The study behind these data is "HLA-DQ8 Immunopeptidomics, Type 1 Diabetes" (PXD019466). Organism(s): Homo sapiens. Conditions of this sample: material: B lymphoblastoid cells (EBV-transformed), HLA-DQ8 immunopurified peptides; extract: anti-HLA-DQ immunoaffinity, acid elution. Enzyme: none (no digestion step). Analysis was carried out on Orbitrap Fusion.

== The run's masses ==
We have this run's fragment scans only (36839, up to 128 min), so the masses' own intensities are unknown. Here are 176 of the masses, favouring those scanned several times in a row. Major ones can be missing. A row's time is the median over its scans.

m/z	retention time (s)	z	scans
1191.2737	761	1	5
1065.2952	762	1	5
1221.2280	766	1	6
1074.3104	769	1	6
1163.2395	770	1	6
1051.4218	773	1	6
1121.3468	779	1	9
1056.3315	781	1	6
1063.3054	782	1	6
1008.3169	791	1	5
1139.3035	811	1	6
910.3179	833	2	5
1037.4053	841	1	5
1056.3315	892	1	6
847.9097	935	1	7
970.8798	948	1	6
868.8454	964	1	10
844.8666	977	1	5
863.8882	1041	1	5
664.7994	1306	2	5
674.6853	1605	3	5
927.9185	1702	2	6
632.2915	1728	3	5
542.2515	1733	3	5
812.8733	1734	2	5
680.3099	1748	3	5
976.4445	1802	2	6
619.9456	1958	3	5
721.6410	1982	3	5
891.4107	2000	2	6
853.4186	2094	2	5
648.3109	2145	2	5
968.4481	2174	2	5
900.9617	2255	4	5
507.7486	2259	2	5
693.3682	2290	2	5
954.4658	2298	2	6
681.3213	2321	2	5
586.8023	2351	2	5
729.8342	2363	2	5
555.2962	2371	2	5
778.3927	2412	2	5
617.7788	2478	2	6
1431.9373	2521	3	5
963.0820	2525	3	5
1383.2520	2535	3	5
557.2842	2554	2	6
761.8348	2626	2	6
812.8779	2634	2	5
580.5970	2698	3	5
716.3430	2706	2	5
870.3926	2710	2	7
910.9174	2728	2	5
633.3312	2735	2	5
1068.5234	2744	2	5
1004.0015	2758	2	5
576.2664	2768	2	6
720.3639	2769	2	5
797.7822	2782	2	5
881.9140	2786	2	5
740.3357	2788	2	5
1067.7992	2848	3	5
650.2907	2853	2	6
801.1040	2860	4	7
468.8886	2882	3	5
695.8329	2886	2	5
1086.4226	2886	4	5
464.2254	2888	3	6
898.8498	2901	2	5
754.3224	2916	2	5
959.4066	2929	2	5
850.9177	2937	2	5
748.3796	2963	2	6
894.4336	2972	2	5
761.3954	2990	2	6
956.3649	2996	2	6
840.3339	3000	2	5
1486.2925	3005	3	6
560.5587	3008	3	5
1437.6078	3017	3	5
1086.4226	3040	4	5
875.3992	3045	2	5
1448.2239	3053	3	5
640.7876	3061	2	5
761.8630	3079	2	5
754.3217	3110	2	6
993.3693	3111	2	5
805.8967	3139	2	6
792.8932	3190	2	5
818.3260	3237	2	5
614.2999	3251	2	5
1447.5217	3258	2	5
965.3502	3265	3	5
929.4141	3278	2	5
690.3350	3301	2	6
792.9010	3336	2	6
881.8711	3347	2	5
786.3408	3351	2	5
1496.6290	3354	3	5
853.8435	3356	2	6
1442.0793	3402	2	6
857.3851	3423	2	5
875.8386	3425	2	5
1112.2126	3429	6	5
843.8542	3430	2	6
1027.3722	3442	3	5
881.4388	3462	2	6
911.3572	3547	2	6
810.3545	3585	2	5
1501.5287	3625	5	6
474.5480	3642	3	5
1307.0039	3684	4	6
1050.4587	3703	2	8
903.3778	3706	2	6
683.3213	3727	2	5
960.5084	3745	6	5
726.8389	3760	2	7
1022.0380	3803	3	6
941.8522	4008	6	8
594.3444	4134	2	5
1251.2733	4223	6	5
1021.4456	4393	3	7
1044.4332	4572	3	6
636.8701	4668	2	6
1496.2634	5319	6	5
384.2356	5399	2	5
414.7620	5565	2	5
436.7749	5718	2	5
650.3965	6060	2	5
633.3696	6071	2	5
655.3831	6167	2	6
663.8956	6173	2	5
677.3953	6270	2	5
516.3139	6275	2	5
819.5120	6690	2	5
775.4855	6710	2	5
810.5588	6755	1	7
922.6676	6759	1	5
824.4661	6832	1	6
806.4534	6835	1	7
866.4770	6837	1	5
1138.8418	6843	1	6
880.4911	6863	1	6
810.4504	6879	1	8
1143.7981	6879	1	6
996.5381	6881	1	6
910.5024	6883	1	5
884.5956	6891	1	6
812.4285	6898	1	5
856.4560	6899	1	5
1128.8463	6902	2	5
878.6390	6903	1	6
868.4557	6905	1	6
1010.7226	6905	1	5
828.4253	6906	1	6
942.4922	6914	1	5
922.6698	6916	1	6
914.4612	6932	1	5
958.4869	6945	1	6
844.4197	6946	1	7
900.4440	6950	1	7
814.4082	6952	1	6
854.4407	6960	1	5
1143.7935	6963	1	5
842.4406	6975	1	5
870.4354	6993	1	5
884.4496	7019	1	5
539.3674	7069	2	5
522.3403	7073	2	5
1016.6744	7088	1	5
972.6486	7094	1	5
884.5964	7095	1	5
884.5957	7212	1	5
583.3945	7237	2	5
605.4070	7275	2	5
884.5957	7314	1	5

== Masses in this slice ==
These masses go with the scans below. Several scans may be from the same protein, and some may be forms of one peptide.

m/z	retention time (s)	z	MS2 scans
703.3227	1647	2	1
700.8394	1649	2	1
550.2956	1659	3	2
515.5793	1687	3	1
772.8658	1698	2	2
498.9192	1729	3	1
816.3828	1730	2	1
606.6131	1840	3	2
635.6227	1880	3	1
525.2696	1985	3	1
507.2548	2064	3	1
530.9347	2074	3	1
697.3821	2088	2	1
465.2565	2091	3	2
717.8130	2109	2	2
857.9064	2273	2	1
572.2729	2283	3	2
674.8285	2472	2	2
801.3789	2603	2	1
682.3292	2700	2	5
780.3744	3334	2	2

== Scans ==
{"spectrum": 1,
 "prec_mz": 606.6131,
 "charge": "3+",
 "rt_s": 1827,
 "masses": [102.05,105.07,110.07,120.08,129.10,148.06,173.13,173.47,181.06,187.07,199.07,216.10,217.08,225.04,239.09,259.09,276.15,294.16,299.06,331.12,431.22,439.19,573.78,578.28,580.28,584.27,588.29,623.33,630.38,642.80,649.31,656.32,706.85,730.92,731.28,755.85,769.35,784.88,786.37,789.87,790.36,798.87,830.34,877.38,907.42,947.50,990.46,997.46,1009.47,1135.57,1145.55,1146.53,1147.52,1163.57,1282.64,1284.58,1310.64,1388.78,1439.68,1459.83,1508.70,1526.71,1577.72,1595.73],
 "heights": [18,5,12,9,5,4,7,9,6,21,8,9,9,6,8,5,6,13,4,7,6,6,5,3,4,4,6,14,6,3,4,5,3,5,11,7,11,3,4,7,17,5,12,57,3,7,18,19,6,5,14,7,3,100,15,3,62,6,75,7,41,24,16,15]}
Fragment annotation: {"294.16": "b3 +GVH", "431.22": "b4 +H", "578.28": "b5 +F", "947.50": "b9", "1163.57": "b11 +SE", "1310.64": "b12 +F", "1439.68": "b13 +E", "1526.71": "b14 +S", "187.07": "y2-H2O", "276.15": "b3-H2O", "1145.55": "b11-H2O", "1508.70": "b14-H2O", "1595.73": "b15-H2O", "129.10": "a2", "1135.57": "a11", "1282.64": "a12", "199.07": "internal SE-H2O", "217.08": "internal SE", "102.05": "imm E", "110.07": "imm H", "120.08": "imm F"}
Sequence: GVHHFARAASEFESSEG (99%)
Source protein: Calsyntenin-1 (CLSTN1, O94985)

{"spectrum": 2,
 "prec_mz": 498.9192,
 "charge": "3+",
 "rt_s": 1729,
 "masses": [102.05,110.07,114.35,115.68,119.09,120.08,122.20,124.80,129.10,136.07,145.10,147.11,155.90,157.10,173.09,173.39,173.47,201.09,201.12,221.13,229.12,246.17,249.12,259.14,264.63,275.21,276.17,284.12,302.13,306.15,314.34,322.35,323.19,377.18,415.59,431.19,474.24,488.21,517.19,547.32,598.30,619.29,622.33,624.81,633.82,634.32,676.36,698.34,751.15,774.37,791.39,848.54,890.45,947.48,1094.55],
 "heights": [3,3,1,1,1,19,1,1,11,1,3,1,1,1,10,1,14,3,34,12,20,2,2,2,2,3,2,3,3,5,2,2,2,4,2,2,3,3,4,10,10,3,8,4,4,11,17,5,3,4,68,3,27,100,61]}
Fragment annotation: none made
Sequence: no peptide assigned

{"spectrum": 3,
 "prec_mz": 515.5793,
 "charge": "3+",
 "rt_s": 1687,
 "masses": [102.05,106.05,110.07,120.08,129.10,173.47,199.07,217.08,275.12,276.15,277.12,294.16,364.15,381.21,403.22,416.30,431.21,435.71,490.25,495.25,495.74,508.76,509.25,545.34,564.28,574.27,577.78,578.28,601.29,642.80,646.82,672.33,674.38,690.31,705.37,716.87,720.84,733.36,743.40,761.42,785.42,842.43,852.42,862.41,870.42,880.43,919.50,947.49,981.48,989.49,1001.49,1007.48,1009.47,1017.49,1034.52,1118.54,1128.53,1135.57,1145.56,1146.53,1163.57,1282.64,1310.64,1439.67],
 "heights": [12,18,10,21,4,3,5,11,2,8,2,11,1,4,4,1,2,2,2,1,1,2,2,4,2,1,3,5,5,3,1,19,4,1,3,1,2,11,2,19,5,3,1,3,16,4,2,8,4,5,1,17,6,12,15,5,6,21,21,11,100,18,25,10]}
Compared with scan 1, this peptide measures about 273.10 Da lighter. Recurring here: that scan's b3, b4, b5, b9, b11, b12 and b13.
Fragment annotation: {"106.05": "y1 +S", "294.16": "b3 +GVH", "431.21": "b4 +H", "578.28": "b5 +F", "403.22": "b7²⁺ +AR", "947.49": "b9 +AA", "1034.52": "b10 +S", "1163.57": "b11 +E", "1310.64": "b12 +F", "1439.67": "b13 +E", "217.08": "y2-H2O", "364.15": "y3-H2O", "276.15": "b3-H2O", "1017.49": "b10-NH3", "508.76": "b10-H2O²⁺", "509.25": "b10-NH3²⁺", "1145.56": "b11-H2O", "1146.53": "b11-NH3", "646.82": "b12-H2O²⁺", "129.10": "a2", "919.50": "a9", "1135.57": "a11", "1282.64": "a12", "275.12": "internal HH", "277.12": "internal EF", "102.05": "imm E", "110.07": "imm H", "120.08": "imm F"}
Sequence: GVHHFARAASEFES (99%)
Source protein: Calsyntenin-1 (CLSTN1, O94985)

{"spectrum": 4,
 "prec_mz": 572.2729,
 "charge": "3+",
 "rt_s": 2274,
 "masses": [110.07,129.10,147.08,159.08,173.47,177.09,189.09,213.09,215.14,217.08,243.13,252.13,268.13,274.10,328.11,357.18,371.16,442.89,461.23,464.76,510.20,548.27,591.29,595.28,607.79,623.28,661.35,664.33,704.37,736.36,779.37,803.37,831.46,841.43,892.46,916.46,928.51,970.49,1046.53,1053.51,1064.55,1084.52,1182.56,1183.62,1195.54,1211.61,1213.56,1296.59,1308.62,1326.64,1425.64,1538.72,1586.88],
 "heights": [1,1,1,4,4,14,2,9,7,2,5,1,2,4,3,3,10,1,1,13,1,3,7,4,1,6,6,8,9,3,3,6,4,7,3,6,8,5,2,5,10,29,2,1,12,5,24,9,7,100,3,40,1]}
Fragment annotation: {"177.09": "y2 +TG", "243.13": "b2 +IE", "357.18": "b3 +N", "623.28": "b5 +EH", "736.36": "b6 +I", "892.46": "b7 +R", "1064.55": "b9 +AT", "1211.61": "b10 +F", "1326.64": "b11 +D", "1538.72": "b13 +PD", "159.08": "y2-H2O", "274.10": "y3-H2O", "371.16": "y4-H2O", "1046.53": "b9-H2O", "1308.62": "b11-H2O", "215.14": "a2", "595.28": "a5", "1183.62": "a10", "189.09": "internal DT-CO", "213.09": "internal DP", "217.08": "internal DT", "328.11": "internal DPD", "510.20": "internal ENEH", "110.07": "imm H"}
Sequence: IENEHIRATFDPDTG (99%)
Source protein: Lysosomal alpha-mannosidase (MAN2B1, O00754)

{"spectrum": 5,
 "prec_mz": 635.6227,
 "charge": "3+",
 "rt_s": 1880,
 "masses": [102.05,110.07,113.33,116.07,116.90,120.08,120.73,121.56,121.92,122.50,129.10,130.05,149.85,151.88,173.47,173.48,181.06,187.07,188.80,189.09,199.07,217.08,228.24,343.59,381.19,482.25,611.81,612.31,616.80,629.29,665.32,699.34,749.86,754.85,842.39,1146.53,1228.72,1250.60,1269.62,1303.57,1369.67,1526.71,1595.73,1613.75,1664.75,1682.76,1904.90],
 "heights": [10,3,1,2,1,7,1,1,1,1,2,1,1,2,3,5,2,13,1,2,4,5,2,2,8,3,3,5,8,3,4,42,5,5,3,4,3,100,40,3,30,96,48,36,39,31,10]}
Against scan 1, the neutral mass is about 87.03 Da heavier. Shifted by that mass: that scan's b3 to 381.19 (b4 here), b5 to 665.32 (b6 here), b11 to 1250.60 (b12 here), b13 to 1526.71 (b14 here), b14 to 1613.75 (b15 here).
Fragment annotation: {"381.19": "b4", "665.32": "b6 +HF", "482.25": "b9²⁺ +ARA", "1250.60": "b12 +ASE", "699.34": "b13²⁺ +F", "1526.71": "b14 +E", "1613.75": "b15 +S", "187.07": "y2-H2O", "616.80": "b12-H2O²⁺", "754.85": "b14-H2O²⁺", "1595.73": "b15-H2O", "1682.76": "b16-H2O", "189.09": "internal SE-CO", "199.07": "internal SE-H2O", "217.08": "internal SE", "110.07": "imm H", "120.08": "imm F"}
Sequence: SGVHHFARAASEFESSEG (90%)
Source protein: Calsyntenin-1 (CLSTN1, O94985)

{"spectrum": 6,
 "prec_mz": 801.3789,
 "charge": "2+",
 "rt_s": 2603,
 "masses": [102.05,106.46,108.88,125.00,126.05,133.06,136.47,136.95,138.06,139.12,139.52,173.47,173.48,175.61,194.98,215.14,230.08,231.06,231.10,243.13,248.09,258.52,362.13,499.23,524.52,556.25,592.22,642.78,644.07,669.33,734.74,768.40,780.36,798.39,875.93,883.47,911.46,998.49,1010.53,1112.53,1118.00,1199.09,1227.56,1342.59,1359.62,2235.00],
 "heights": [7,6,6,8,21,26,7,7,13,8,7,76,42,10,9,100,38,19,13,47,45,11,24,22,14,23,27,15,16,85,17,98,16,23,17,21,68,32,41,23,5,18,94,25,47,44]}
Fragment annotation: {"133.06": "y1 +N", "248.09": "y2 +D", "362.13": "y3 +N", "592.22": "y5 +TE", "1359.62": "y12", "243.13": "b2 +LE", "911.46": "b8", "1010.53": "b9 +V", "230.08": "y2-H2O", "231.06": "y2-NH3", "1342.59": "y12-NH3", "780.36": "b7-H2O", "215.14": "a2", "883.47": "a8", "231.10": "internal TE", "499.23": "internal PTYH", "556.25": "internal PTYHG", "669.33": "internal PTYHGI", "102.05": "imm E"}
Sequence: LEPTYHGIVTENDN (99%)
Source protein: Calsyntenin-1 (CLSTN1, O94985)

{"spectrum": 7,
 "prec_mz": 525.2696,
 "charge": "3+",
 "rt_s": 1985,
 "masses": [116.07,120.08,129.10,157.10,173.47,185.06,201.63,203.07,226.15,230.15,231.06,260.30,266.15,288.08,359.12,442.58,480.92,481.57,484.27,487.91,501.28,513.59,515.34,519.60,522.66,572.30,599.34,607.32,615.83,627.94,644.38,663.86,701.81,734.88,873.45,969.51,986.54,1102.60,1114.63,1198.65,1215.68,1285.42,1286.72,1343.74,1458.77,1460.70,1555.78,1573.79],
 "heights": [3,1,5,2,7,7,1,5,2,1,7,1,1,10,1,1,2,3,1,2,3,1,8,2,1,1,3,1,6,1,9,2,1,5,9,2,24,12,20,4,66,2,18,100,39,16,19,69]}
Fragment annotation: {"515.34": "y4", "644.38": "y5 +E", "873.45": "y7 +ND", "986.54": "y8 +L", "1114.63": "y9 +K", "1215.68": "y10 +T", "1286.72": "y11 +A", "1343.74": "y12 +G", "1458.77": "y13 +D", "231.06": "b2 +DD", "288.08": "b3 +G", "359.12": "b4 +A", "969.51": "y8-NH3", "1198.65": "y10-NH3", "599.34": "y10-H2O²⁺", "663.86": "y12-NH3²⁺", "203.07": "a2", "1573.79": "parent", "230.15": "internal TK"}
Sequence: DDGATKLNDEARRL (99%)
Source protein: Protein FAM3C (FAM3C, Q92520)

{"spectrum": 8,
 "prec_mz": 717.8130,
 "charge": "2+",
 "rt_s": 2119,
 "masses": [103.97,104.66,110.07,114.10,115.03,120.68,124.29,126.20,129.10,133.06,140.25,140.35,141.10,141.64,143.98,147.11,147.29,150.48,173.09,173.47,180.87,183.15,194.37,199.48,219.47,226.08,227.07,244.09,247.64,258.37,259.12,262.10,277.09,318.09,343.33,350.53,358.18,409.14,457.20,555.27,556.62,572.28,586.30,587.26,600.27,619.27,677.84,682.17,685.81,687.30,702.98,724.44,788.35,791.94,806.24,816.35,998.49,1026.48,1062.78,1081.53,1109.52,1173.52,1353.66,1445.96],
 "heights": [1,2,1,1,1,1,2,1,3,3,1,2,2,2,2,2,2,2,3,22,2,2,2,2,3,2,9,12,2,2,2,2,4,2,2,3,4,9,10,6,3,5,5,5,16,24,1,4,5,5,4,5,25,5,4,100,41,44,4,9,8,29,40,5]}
Fragment annotation: {"133.06": "y1 +N", "262.10": "y2 +E", "409.14": "y3 +M[Oxidation]", "619.27": "y5 +PL", "600.27": "b6", "687.30": "b7 +S", "816.35": "b8 +E", "457.20": "b9²⁺ +P", "1026.48": "b10 +L", "1173.52": "b11 +M[Oxidation]", "587.26": "b11²⁺", "244.09": "y2-H2O", "555.27": "y5-CH4SO", "1109.52": "b11-CH4SO", "572.28": "a6", "788.35": "a8", "998.49": "a10", "685.81": "parent-CH4SO²⁺", "277.09": "internal M[Oxidation]E", "358.18": "internal PLM[Oxidation]"}
Sequence: DDGRGVSEPLM[Oxidation]EN (99%)
Source protein: Lysosomal alpha-mannosidase (MAN2B1, O00754)

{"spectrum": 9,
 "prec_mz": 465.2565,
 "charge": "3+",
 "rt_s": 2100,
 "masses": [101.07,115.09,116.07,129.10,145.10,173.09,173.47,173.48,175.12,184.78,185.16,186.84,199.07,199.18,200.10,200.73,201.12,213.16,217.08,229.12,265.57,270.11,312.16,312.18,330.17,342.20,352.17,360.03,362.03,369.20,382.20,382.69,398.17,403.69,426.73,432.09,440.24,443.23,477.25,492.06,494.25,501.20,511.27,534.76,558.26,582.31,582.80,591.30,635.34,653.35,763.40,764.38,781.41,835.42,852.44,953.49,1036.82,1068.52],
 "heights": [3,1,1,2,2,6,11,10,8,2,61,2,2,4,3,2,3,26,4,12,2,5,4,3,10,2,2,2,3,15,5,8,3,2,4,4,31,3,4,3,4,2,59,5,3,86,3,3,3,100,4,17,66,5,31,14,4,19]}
Fragment annotation: {"175.12": "y1 +R", "312.18": "y2 +H", "369.20": "y3 +G", "440.24": "y4 +A", "511.27": "y5 +A", "582.31": "y6 +A", "653.35": "y7 +A", "781.41": "y8 +Q", "852.44": "y9 +A", "426.73": "y9²⁺", "953.49": "y10 +T", "477.25": "y10²⁺", "1068.52": "y11 +D", "534.76": "y11²⁺", "591.30": "y12²⁺ +L", "213.16": "b2 +VL", "352.17": "y3-NH3", "494.25": "y5-NH3", "764.38": "y8-NH3", "382.69": "y8-NH3²⁺", "835.42": "y9-NH3", "185.16": "a2", "145.10": "internal TA-CO", "173.09": "internal TA", "199.07": "internal DT-H2O", "200.10": "internal AQ", "201.12": "internal LD-CO", "217.08": "internal DT", "229.12": "internal LD", "312.16": "internal LDT-H2O", "330.17": "internal LDT", "342.20": "internal LLD", "101.07": "imm Q"}
Sequence: VLLDTAQAAAAGHR (99%)
Source protein: Lysosomal alpha-mannosidase (MAN2B1, O00754)

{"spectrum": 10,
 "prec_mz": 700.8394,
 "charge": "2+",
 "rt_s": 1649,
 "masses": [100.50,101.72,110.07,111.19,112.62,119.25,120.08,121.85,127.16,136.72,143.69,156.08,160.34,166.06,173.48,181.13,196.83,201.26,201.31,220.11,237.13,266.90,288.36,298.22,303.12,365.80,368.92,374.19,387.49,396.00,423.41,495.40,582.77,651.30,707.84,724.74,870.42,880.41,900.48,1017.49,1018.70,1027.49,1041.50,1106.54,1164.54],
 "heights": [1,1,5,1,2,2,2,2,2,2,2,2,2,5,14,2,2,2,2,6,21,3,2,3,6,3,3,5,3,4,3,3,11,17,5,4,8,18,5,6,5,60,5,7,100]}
Fragment annotation: {"880.41": "y8", "1027.49": "y9 +F", "1164.54": "y10 +H", "582.77": "y10²⁺", "651.30": "y11²⁺ +H", "237.13": "b2 +VH", "374.19": "b3 +H", "1106.54": "b10", "110.07": "imm H", "120.08": "imm F"}
Sequence: VHHFARAASEFE (90%)
Source protein: Calsyntenin-1 (CLSTN1, O94985)

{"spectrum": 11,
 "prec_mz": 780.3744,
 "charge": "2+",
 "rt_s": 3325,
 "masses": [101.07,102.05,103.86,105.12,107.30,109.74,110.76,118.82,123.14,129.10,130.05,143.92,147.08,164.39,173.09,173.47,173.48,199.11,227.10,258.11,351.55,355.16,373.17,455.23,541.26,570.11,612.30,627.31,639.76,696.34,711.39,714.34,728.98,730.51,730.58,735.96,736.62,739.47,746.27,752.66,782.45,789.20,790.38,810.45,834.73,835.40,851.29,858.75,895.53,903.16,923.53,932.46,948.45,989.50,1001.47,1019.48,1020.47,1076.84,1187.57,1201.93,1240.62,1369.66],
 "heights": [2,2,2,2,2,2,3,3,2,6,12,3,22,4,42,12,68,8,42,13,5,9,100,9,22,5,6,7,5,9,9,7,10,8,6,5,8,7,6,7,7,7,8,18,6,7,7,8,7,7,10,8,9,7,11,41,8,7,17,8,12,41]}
Fragment annotation: {"147.08": "y1 +Q", "373.17": "y3 +PE", "541.26": "y5 +PA", "612.30": "y6 +A", "714.34": "b7", "948.45": "b9 +YA", "1019.48": "b10 +A", "1187.57": "b12 +PA", "130.05": "y1-NH3", "258.11": "y2-H2O", "355.16": "y3-H2O", "696.34": "b7-H2O", "1001.47": "b10-H2O", "455.23": "internal PPPY", "627.31": "internal PPPYTA", "101.07": "imm Q", "102.05": "imm E"}
Sequence: SPPPYTAYAAPAPEQ (90%)
Source protein: Pleckstrin homology domain-containing family B member 2 (PLEKHB2, Q96CS7)

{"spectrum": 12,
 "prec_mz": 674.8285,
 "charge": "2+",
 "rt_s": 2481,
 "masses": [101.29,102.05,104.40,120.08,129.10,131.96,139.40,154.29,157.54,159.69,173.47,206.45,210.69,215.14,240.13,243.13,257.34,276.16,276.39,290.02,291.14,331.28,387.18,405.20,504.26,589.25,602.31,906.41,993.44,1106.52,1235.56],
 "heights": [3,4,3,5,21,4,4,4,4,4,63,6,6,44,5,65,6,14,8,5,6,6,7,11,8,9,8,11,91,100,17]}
Fragment annotation: {"276.16": "y2 +KE", "405.20": "y3 +E", "504.26": "y4 +V", "906.41": "y8", "993.44": "y9 +S", "1106.52": "y10 +I", "1235.56": "y11 +E", "243.13": "b2 +IE", "215.14": "a2", "102.05": "imm E"}
Sequence: IEISDASEVEKE (99%)
Source protein: Interferon-induced GTP-binding protein Mx1 (MX1, P20591)

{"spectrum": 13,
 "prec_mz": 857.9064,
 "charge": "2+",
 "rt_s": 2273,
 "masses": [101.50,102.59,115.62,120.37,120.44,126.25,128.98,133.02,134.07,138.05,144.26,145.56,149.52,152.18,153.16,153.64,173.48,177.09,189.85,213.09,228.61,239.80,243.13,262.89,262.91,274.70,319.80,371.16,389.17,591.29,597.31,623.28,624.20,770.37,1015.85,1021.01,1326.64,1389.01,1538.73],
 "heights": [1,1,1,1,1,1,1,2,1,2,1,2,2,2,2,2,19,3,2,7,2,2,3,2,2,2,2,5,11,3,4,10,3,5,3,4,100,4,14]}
The same neutral mass as scan 4, in a different charge state and at about the same time. Shared peaks include that scan's b2, b5, b11, b13 and y2.
Fragment annotation: {"177.09": "y2 +TG", "389.17": "y4 +PD", "243.13": "b2 +IE", "623.28": "b5 +NEH", "1326.64": "b11", "1538.73": "b13 +PD", "371.16": "y4-H2O", "597.31": "b10-H2O²⁺", "213.09": "internal DP"}
Sequence: IENEHIRATFDPDTG (90%)
Source protein: Lysosomal alpha-mannosidase (MAN2B1, O00754)

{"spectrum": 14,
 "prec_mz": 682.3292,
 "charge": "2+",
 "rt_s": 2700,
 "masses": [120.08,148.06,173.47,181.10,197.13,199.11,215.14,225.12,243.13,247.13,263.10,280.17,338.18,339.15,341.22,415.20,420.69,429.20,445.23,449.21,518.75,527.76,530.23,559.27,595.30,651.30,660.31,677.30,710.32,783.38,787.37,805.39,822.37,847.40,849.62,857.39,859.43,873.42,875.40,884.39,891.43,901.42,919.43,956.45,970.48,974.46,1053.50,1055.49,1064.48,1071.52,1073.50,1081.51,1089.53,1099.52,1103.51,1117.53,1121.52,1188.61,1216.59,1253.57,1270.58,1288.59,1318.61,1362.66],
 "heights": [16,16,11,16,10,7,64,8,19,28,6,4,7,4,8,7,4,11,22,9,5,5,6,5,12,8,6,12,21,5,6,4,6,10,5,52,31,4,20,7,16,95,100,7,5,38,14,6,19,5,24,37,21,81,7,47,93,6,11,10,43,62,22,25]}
Fragment annotation: {"148.06": "y1 +E", "247.13": "y2 +V", "445.23": "y4 +PT", "859.43": "y8", "974.46": "y9 +D", "1121.52": "y10 +F", "243.13": "b2 +EI", "805.39": "b7", "919.43": "b8 +N", "1117.53": "b10 +PT", "1216.59": "b11 +V", "956.45": "y9-H2O", "1103.51": "y10-H2O", "225.12": "b2-H2O", "787.37": "b7-H2O", "901.42": "b8-H2O", "1099.52": "b10-H2O", "215.14": "a2", "891.43": "a8", "1089.53": "a10", "1188.61": "a11", "181.10": "internal PT-H2O", "199.11": "internal PT", "263.10": "internal FD", "415.20": "internal SRGN", "120.08": "imm F"}
Sequence: EIFDSRGNPTVE (99%)
Source protein: Alpha-enolase (ENO1, P06733)

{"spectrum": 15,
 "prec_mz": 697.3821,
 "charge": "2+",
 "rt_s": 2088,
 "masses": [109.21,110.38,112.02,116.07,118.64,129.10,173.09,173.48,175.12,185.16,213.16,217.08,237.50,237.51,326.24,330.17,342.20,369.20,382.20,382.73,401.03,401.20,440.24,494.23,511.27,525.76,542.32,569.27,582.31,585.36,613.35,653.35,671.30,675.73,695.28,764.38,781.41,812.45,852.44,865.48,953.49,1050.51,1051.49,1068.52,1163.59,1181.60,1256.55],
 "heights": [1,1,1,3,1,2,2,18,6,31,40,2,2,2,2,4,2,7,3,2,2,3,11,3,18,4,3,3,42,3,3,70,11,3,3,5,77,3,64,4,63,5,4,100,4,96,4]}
Same neutral mass as scan 9, at another charge and at about the same time. Shared peaks include scan 9's y4, y5, y6, y7, y8, y9, y10 and y11.
Fragment annotation: {"175.12": "y1 +R", "369.20": "y3 +GH", "440.24": "y4 +A", "511.27": "y5 +A", "582.31": "y6 +A", "653.35": "y7 +A", "781.41": "y8 +Q", "852.44": "y9 +A", "953.49": "y10 +T", "1068.52": "y11 +D", "1181.60": "y12 +L", "213.16": "b2 +VL", "326.24": "b3 +L", "542.32": "b5 +DT", "613.35": "b6 +A", "812.45": "b8 +QA", "764.38": "y8-NH3", "1050.51": "y11-H2O", "1051.49": "y11-NH3", "525.76": "y11-H2O²⁺", "1163.59": "y12-H2O", "865.48": "b9-H2O", "185.16": "a2", "585.36": "a6", "173.09": "internal TA", "217.08": "internal DT", "330.17": "internal LDT", "342.20": "internal LLD", "401.20": "internal LDTA"}
Sequence: VLLDTAQAAAAGHR (99%)
Source protein: Lysosomal alpha-mannosidase (MAN2B1, O00754)

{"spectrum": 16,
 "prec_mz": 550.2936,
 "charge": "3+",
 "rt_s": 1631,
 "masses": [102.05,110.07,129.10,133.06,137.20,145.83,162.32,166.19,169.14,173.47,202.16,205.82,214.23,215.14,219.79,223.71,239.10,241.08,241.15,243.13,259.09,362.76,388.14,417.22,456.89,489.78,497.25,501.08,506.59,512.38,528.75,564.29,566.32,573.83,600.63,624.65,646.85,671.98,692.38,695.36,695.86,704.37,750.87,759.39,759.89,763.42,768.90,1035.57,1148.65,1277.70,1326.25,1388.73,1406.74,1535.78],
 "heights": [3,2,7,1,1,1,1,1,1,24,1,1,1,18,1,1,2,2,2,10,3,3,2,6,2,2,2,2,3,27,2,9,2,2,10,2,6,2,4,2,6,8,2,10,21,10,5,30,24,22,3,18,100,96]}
Fragment annotation: {"133.06": "y1 +N", "417.22": "y4 +AGR", "564.29": "y5 +F", "692.38": "y6 +K", "763.42": "y7 +A", "489.78": "y9²⁺ +SK", "1035.57": "y10 +G", "1148.65": "y11 +L", "1277.70": "y12 +E", "1406.74": "y13 +E", "1535.78": "y14 +E", "243.13": "b2 +IE", "566.32": "y11-NH3²⁺", "1388.73": "y13-H2O", "695.36": "y13-NH3²⁺", "759.39": "y14-H2O²⁺", "759.89": "y14-NH3²⁺", "215.14": "a2", "241.08": "internal EE-H2O", "259.09": "internal EE", "388.14": "internal EEE", "102.05": "imm E"}
Sequence: IEEELGSKAKFAGRN (99%)
Source protein: Alpha-enolase (ENO1, P06733)

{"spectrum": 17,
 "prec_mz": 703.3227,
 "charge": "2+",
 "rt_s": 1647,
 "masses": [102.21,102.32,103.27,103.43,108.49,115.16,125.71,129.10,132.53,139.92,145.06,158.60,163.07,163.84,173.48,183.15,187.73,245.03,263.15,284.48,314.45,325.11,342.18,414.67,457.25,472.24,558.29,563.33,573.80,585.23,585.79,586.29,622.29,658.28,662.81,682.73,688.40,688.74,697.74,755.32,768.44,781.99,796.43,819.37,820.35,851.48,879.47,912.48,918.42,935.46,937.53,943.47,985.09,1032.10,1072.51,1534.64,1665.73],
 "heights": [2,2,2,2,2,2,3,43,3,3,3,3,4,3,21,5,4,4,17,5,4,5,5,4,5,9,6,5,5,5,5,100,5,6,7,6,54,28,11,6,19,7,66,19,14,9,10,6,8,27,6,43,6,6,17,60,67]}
Fragment annotation: {"163.07": "y2 +SG", "820.35": "y8", "457.25": "b5", "586.29": "b6 +E", "342.18": "b7²⁺ +P", "796.43": "b8 +L", "943.47": "b9 +M[Oxidation]", "472.24": "b9²⁺", "1072.51": "b10 +E", "622.29": "b12²⁺ +NG", "145.06": "y2-H2O", "879.47": "b9-CH4SO", "768.44": "a8"}
Sequence: GRGVSEPLM[Oxidation]ENGSG (99%)
Source protein: Lysosomal alpha-mannosidase (MAN2B1, O00754)

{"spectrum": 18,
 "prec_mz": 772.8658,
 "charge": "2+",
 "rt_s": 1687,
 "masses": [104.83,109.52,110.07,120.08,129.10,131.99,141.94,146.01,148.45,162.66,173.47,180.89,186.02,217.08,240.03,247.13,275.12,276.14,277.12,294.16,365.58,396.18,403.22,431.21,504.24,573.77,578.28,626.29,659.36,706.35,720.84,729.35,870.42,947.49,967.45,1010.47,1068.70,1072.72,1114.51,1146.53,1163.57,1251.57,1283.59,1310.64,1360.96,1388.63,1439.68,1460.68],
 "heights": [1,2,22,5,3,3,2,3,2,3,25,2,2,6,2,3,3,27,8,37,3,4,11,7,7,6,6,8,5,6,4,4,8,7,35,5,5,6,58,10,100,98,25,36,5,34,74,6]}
Same neutral mass as scan 3, in a different charge state and at about the same time. The peaks in common include scan 3's b3, b4, b5, b7²⁺, b9, b11, b12 and b13.
Fragment annotation: {"967.45": "y9", "1114.51": "y10 +F", "1251.57": "y11 +H", "626.29": "y11²⁺", "1388.63": "y12 +H", "294.16": "b3 +GVH", "431.21": "b4 +H", "578.28": "b5 +F", "403.22": "b7²⁺ +AR", "947.49": "b9 +AA", "1163.57": "b11 +SE", "1310.64": "b12 +F", "1439.68": "b13 +E", "217.08": "y2-H2O", "276.14": "b3-H2O", "1146.53": "b11-NH3", "573.77": "b11-NH3²⁺", "129.10": "a2", "247.13": "internal HH-CO", "275.12": "internal HH", "277.12": "internal EF", "110.07": "imm H", "120.08": "imm F"}
Sequence: GVHHFARAASEFES (99%)
Source protein: Calsyntenin-1 (CLSTN1, O94985)

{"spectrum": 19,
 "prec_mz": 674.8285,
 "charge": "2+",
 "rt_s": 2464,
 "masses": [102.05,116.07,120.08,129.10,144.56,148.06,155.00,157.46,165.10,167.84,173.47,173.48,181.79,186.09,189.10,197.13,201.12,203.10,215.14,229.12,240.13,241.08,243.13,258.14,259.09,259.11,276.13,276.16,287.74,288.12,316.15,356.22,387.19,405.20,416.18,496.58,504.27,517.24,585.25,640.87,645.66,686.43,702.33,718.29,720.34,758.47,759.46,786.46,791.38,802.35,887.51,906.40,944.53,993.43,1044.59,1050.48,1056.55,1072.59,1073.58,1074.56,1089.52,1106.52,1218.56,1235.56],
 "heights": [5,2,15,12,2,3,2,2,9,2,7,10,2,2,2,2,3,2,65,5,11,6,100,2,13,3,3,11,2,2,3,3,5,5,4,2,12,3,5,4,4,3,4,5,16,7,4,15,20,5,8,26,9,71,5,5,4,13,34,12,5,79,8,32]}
The same precursor as scan 12 and at about the same time. The peaks in common include scan 12's b2, y2, y3, y4, y8, y9, y10 and y11.
Fragment annotation: {"148.06": "y1 +E", "276.16": "y2 +K", "405.20": "y3 +E", "504.27": "y4 +V", "720.34": "y6 +SE", "791.38": "y7 +A", "906.40": "y8 +D", "993.43": "y9 +S", "1106.52": "y10 +I", "1235.56": "y11 +E", "243.13": "b2 +IE", "356.22": "b3 +I", "258.14": "y2-H2O", "387.19": "y3-H2O", "702.33": "y6-H2O", "215.14": "a2", "201.12": "internal IS", "229.12": "internal EV", "288.12": "internal ASE", "316.15": "internal ISD", "102.05": "imm E"}
Sequence: IEISDASEVEKE (99%)
Source protein: Interferon-induced GTP-binding protein Mx1 (MX1, P20591)
Probable second peptide in the scan: FQGARIITGQEE/2 at m/z 674.85, with b2 276.13, b7 786.46, b8 887.51, b9 944.53, b10 1072.59

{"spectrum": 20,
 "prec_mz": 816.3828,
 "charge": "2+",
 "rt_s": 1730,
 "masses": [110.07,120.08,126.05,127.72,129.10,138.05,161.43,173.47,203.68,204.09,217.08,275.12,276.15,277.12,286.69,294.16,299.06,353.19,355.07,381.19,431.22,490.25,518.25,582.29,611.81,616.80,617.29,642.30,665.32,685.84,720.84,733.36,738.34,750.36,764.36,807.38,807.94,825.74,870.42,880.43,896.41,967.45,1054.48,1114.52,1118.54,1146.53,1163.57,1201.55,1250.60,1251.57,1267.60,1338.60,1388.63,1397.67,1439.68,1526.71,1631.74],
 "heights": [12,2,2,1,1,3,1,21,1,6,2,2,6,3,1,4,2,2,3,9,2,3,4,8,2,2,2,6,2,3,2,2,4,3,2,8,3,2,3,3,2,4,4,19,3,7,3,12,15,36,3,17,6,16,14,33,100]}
Relative to scan 18, this peptide measures about 87.03 Da heavier. The peaks in common include that scan's y9, y10, y11 and y12. Moved by the same mass: scan 18's b3 to 381.19 (b4 here), b4 to 518.25 (b5 here), b5 to 665.32 (b6 here), b11 to 1250.60 (b12 here), b12 to 1397.67 (b13 here).
Fragment annotation: {"896.41": "y8", "967.45": "y9 +A", "1114.52": "y10 +F", "1251.57": "y11 +H", "1388.63": "y12 +H", "381.19": "b4", "518.25": "b5 +H", "665.32": "b6 +F", "1250.60": "b12", "1397.67": "b13 +F", "1526.71": "b14 +E", "217.08": "y2-H2O", "616.80": "b12-H2O²⁺", "617.29": "b12-NH3²⁺", "353.19": "a4", "490.25": "a5", "807.38": "parent-H2O²⁺", "1631.74": "parent", "294.16": "internal GVH", "431.22": "internal GVHH", "110.07": "imm H", "120.08": "imm F"}
Sequence: SGVHHFARAASEFES (90%); or SGVHHFARAAESFES (5%)
These differ by one swap of neighbours.
Source protein: Calsyntenin-1 (CLSTN1, O94985)

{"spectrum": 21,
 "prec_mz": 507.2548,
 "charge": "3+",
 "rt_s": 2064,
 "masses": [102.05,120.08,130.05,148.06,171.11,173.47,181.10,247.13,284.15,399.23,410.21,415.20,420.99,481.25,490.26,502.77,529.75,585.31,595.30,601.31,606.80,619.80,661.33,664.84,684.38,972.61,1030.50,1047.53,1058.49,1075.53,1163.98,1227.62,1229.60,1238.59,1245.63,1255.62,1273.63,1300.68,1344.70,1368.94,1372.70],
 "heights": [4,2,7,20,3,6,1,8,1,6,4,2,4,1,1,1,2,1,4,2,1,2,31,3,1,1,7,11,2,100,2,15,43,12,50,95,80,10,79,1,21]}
Against scan 14, this peptide measures about 156.10 Da heavier. Shared peaks include scan 14's y1 and y2. Shifted by that mass: that scan's b2 to 399.23 (b3 here), b8 to 1075.53 (b9 here), b10 to 1273.63 (b11 here), b11 to 1372.70 (b12 here).
Fragment annotation: {"148.06": "y1 +E", "247.13": "y2 +V", "399.23": "b3 +REI", "661.33": "b5 +FD", "481.25": "b8²⁺ +SRG", "1075.53": "b9 +N", "1273.63": "b11 +PT", "1372.70": "b12 +V", "130.05": "y1-H2O", "1058.49": "b9-NH3", "529.75": "b9-NH3²⁺", "1255.62": "b11-H2O", "1047.53": "a9", "1245.63": "a11", "1344.70": "a12", "415.20": "internal SRGN", "102.05": "imm E", "120.08": "imm F"}
Sequence: REIFDSRGNPTVE (98%)
Source protein: Alpha-enolase (ENO1, P06733)

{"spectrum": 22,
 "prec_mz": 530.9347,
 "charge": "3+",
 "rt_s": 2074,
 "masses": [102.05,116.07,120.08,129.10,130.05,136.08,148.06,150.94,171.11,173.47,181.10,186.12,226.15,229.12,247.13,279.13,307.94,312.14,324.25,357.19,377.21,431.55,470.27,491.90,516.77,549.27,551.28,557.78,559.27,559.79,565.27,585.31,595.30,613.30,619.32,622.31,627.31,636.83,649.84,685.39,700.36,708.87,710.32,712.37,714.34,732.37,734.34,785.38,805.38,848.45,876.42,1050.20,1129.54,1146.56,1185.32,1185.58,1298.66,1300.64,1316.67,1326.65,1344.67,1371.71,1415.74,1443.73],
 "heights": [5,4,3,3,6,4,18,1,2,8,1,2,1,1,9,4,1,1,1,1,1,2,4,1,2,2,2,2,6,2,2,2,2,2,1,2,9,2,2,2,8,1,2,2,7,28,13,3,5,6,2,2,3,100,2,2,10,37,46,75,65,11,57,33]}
Compared with scan 21, this peptide measures about 71.04 Da heavier. Shared peaks include scan 21's y1 and y2. Shifted by that mass, divided by the ion's charge: that scan's b3 to 470.27 (b4 here), b5 to 732.37 (b6 here), b8²⁺ to 516.77 (b9²⁺ here), b9 to 1146.56 (b10 here), b11 to 1344.67 (b12 here).
Fragment annotation: {"148.06": "y1 +E", "247.13": "y2 +V", "357.19": "b3 +ARE", "470.27": "b4 +I", "732.37": "b6 +FD", "516.77": "b9²⁺ +SRG", "1146.56": "b10 +N", "622.31": "b11²⁺ +P", "1344.67": "b12 +T", "1443.73": "b13 +V", "130.05": "y1-H2O", "229.12": "y2-H2O", "1129.54": "b10-NH3", "1326.65": "b12-H2O", "1316.67": "a12", "1415.74": "a13", "102.05": "imm E", "120.08": "imm F"}
Sequence: AREIFDSRGNPTVE (99%)
Source protein: Alpha-enolase (ENO1, P06733)

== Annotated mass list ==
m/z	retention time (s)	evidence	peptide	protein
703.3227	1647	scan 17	GRGVSEPLM[Oxidation]ENGSG	MAN2B1
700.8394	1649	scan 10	VHHFARAASEFE	CLSTN1
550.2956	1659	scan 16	IEEELGSKAKFAGRN	ENO1
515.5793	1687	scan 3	GVHHFARAASEFES	CLSTN1
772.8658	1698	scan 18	GVHHFARAASEFES	CLSTN1
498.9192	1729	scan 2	unassigned	-
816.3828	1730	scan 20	SGVHHFARAASEFES	CLSTN1
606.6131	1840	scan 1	GVHHFARAASEFESSEG	CLSTN1
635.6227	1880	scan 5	SGVHHFARAASEFESSEG	CLSTN1
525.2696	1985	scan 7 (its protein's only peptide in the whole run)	DDGATKLNDEARRL	FAM3C (rests on one peptide)
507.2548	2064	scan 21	REIFDSRGNPTVE	ENO1
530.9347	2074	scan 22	AREIFDSRGNPTVE	ENO1
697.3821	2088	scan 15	VLLDTAQAAAAGHR	MAN2B1
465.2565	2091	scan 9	VLLDTAQAAAAGHR	MAN2B1
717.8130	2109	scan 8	DDGRGVSEPLM[Oxidation]EN	MAN2B1
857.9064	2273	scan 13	IENEHIRATFDPDTG	MAN2B1
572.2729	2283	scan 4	IENEHIRATFDPDTG	MAN2B1
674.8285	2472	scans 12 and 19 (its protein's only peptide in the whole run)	IEISDASEVEKE	MX1 (rests on one peptide)
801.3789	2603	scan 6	LEPTYHGIVTENDN	CLSTN1
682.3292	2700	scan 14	EIFDSRGNPTVE	ENO1
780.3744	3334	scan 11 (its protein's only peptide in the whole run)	SPPPYTAYAAPAPEQ	PLEKHB2 (rests on one peptide)

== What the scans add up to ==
- Scans 1, 3, 5, 6, 10, 18 and 20: 6 peptides of Calsyntenin-1 (CLSTN1, O94985). These scans cover residues 38-51 and 658-675 of its 981 residues.
- Scans 4, 8, 9, 13, 15 and 17: 4 peptides of Lysosomal alpha-mannosidase (MAN2B1, O00754). These scans cover residues 607-621, 820-835 and 844-857 of its 1011 residues.
- Scans 14, 16, 21 and 22: 4 peptides of Alpha-enolase (ENO1, P06733). These scans cover residues 8-21 and 413-427 of its 434 residues.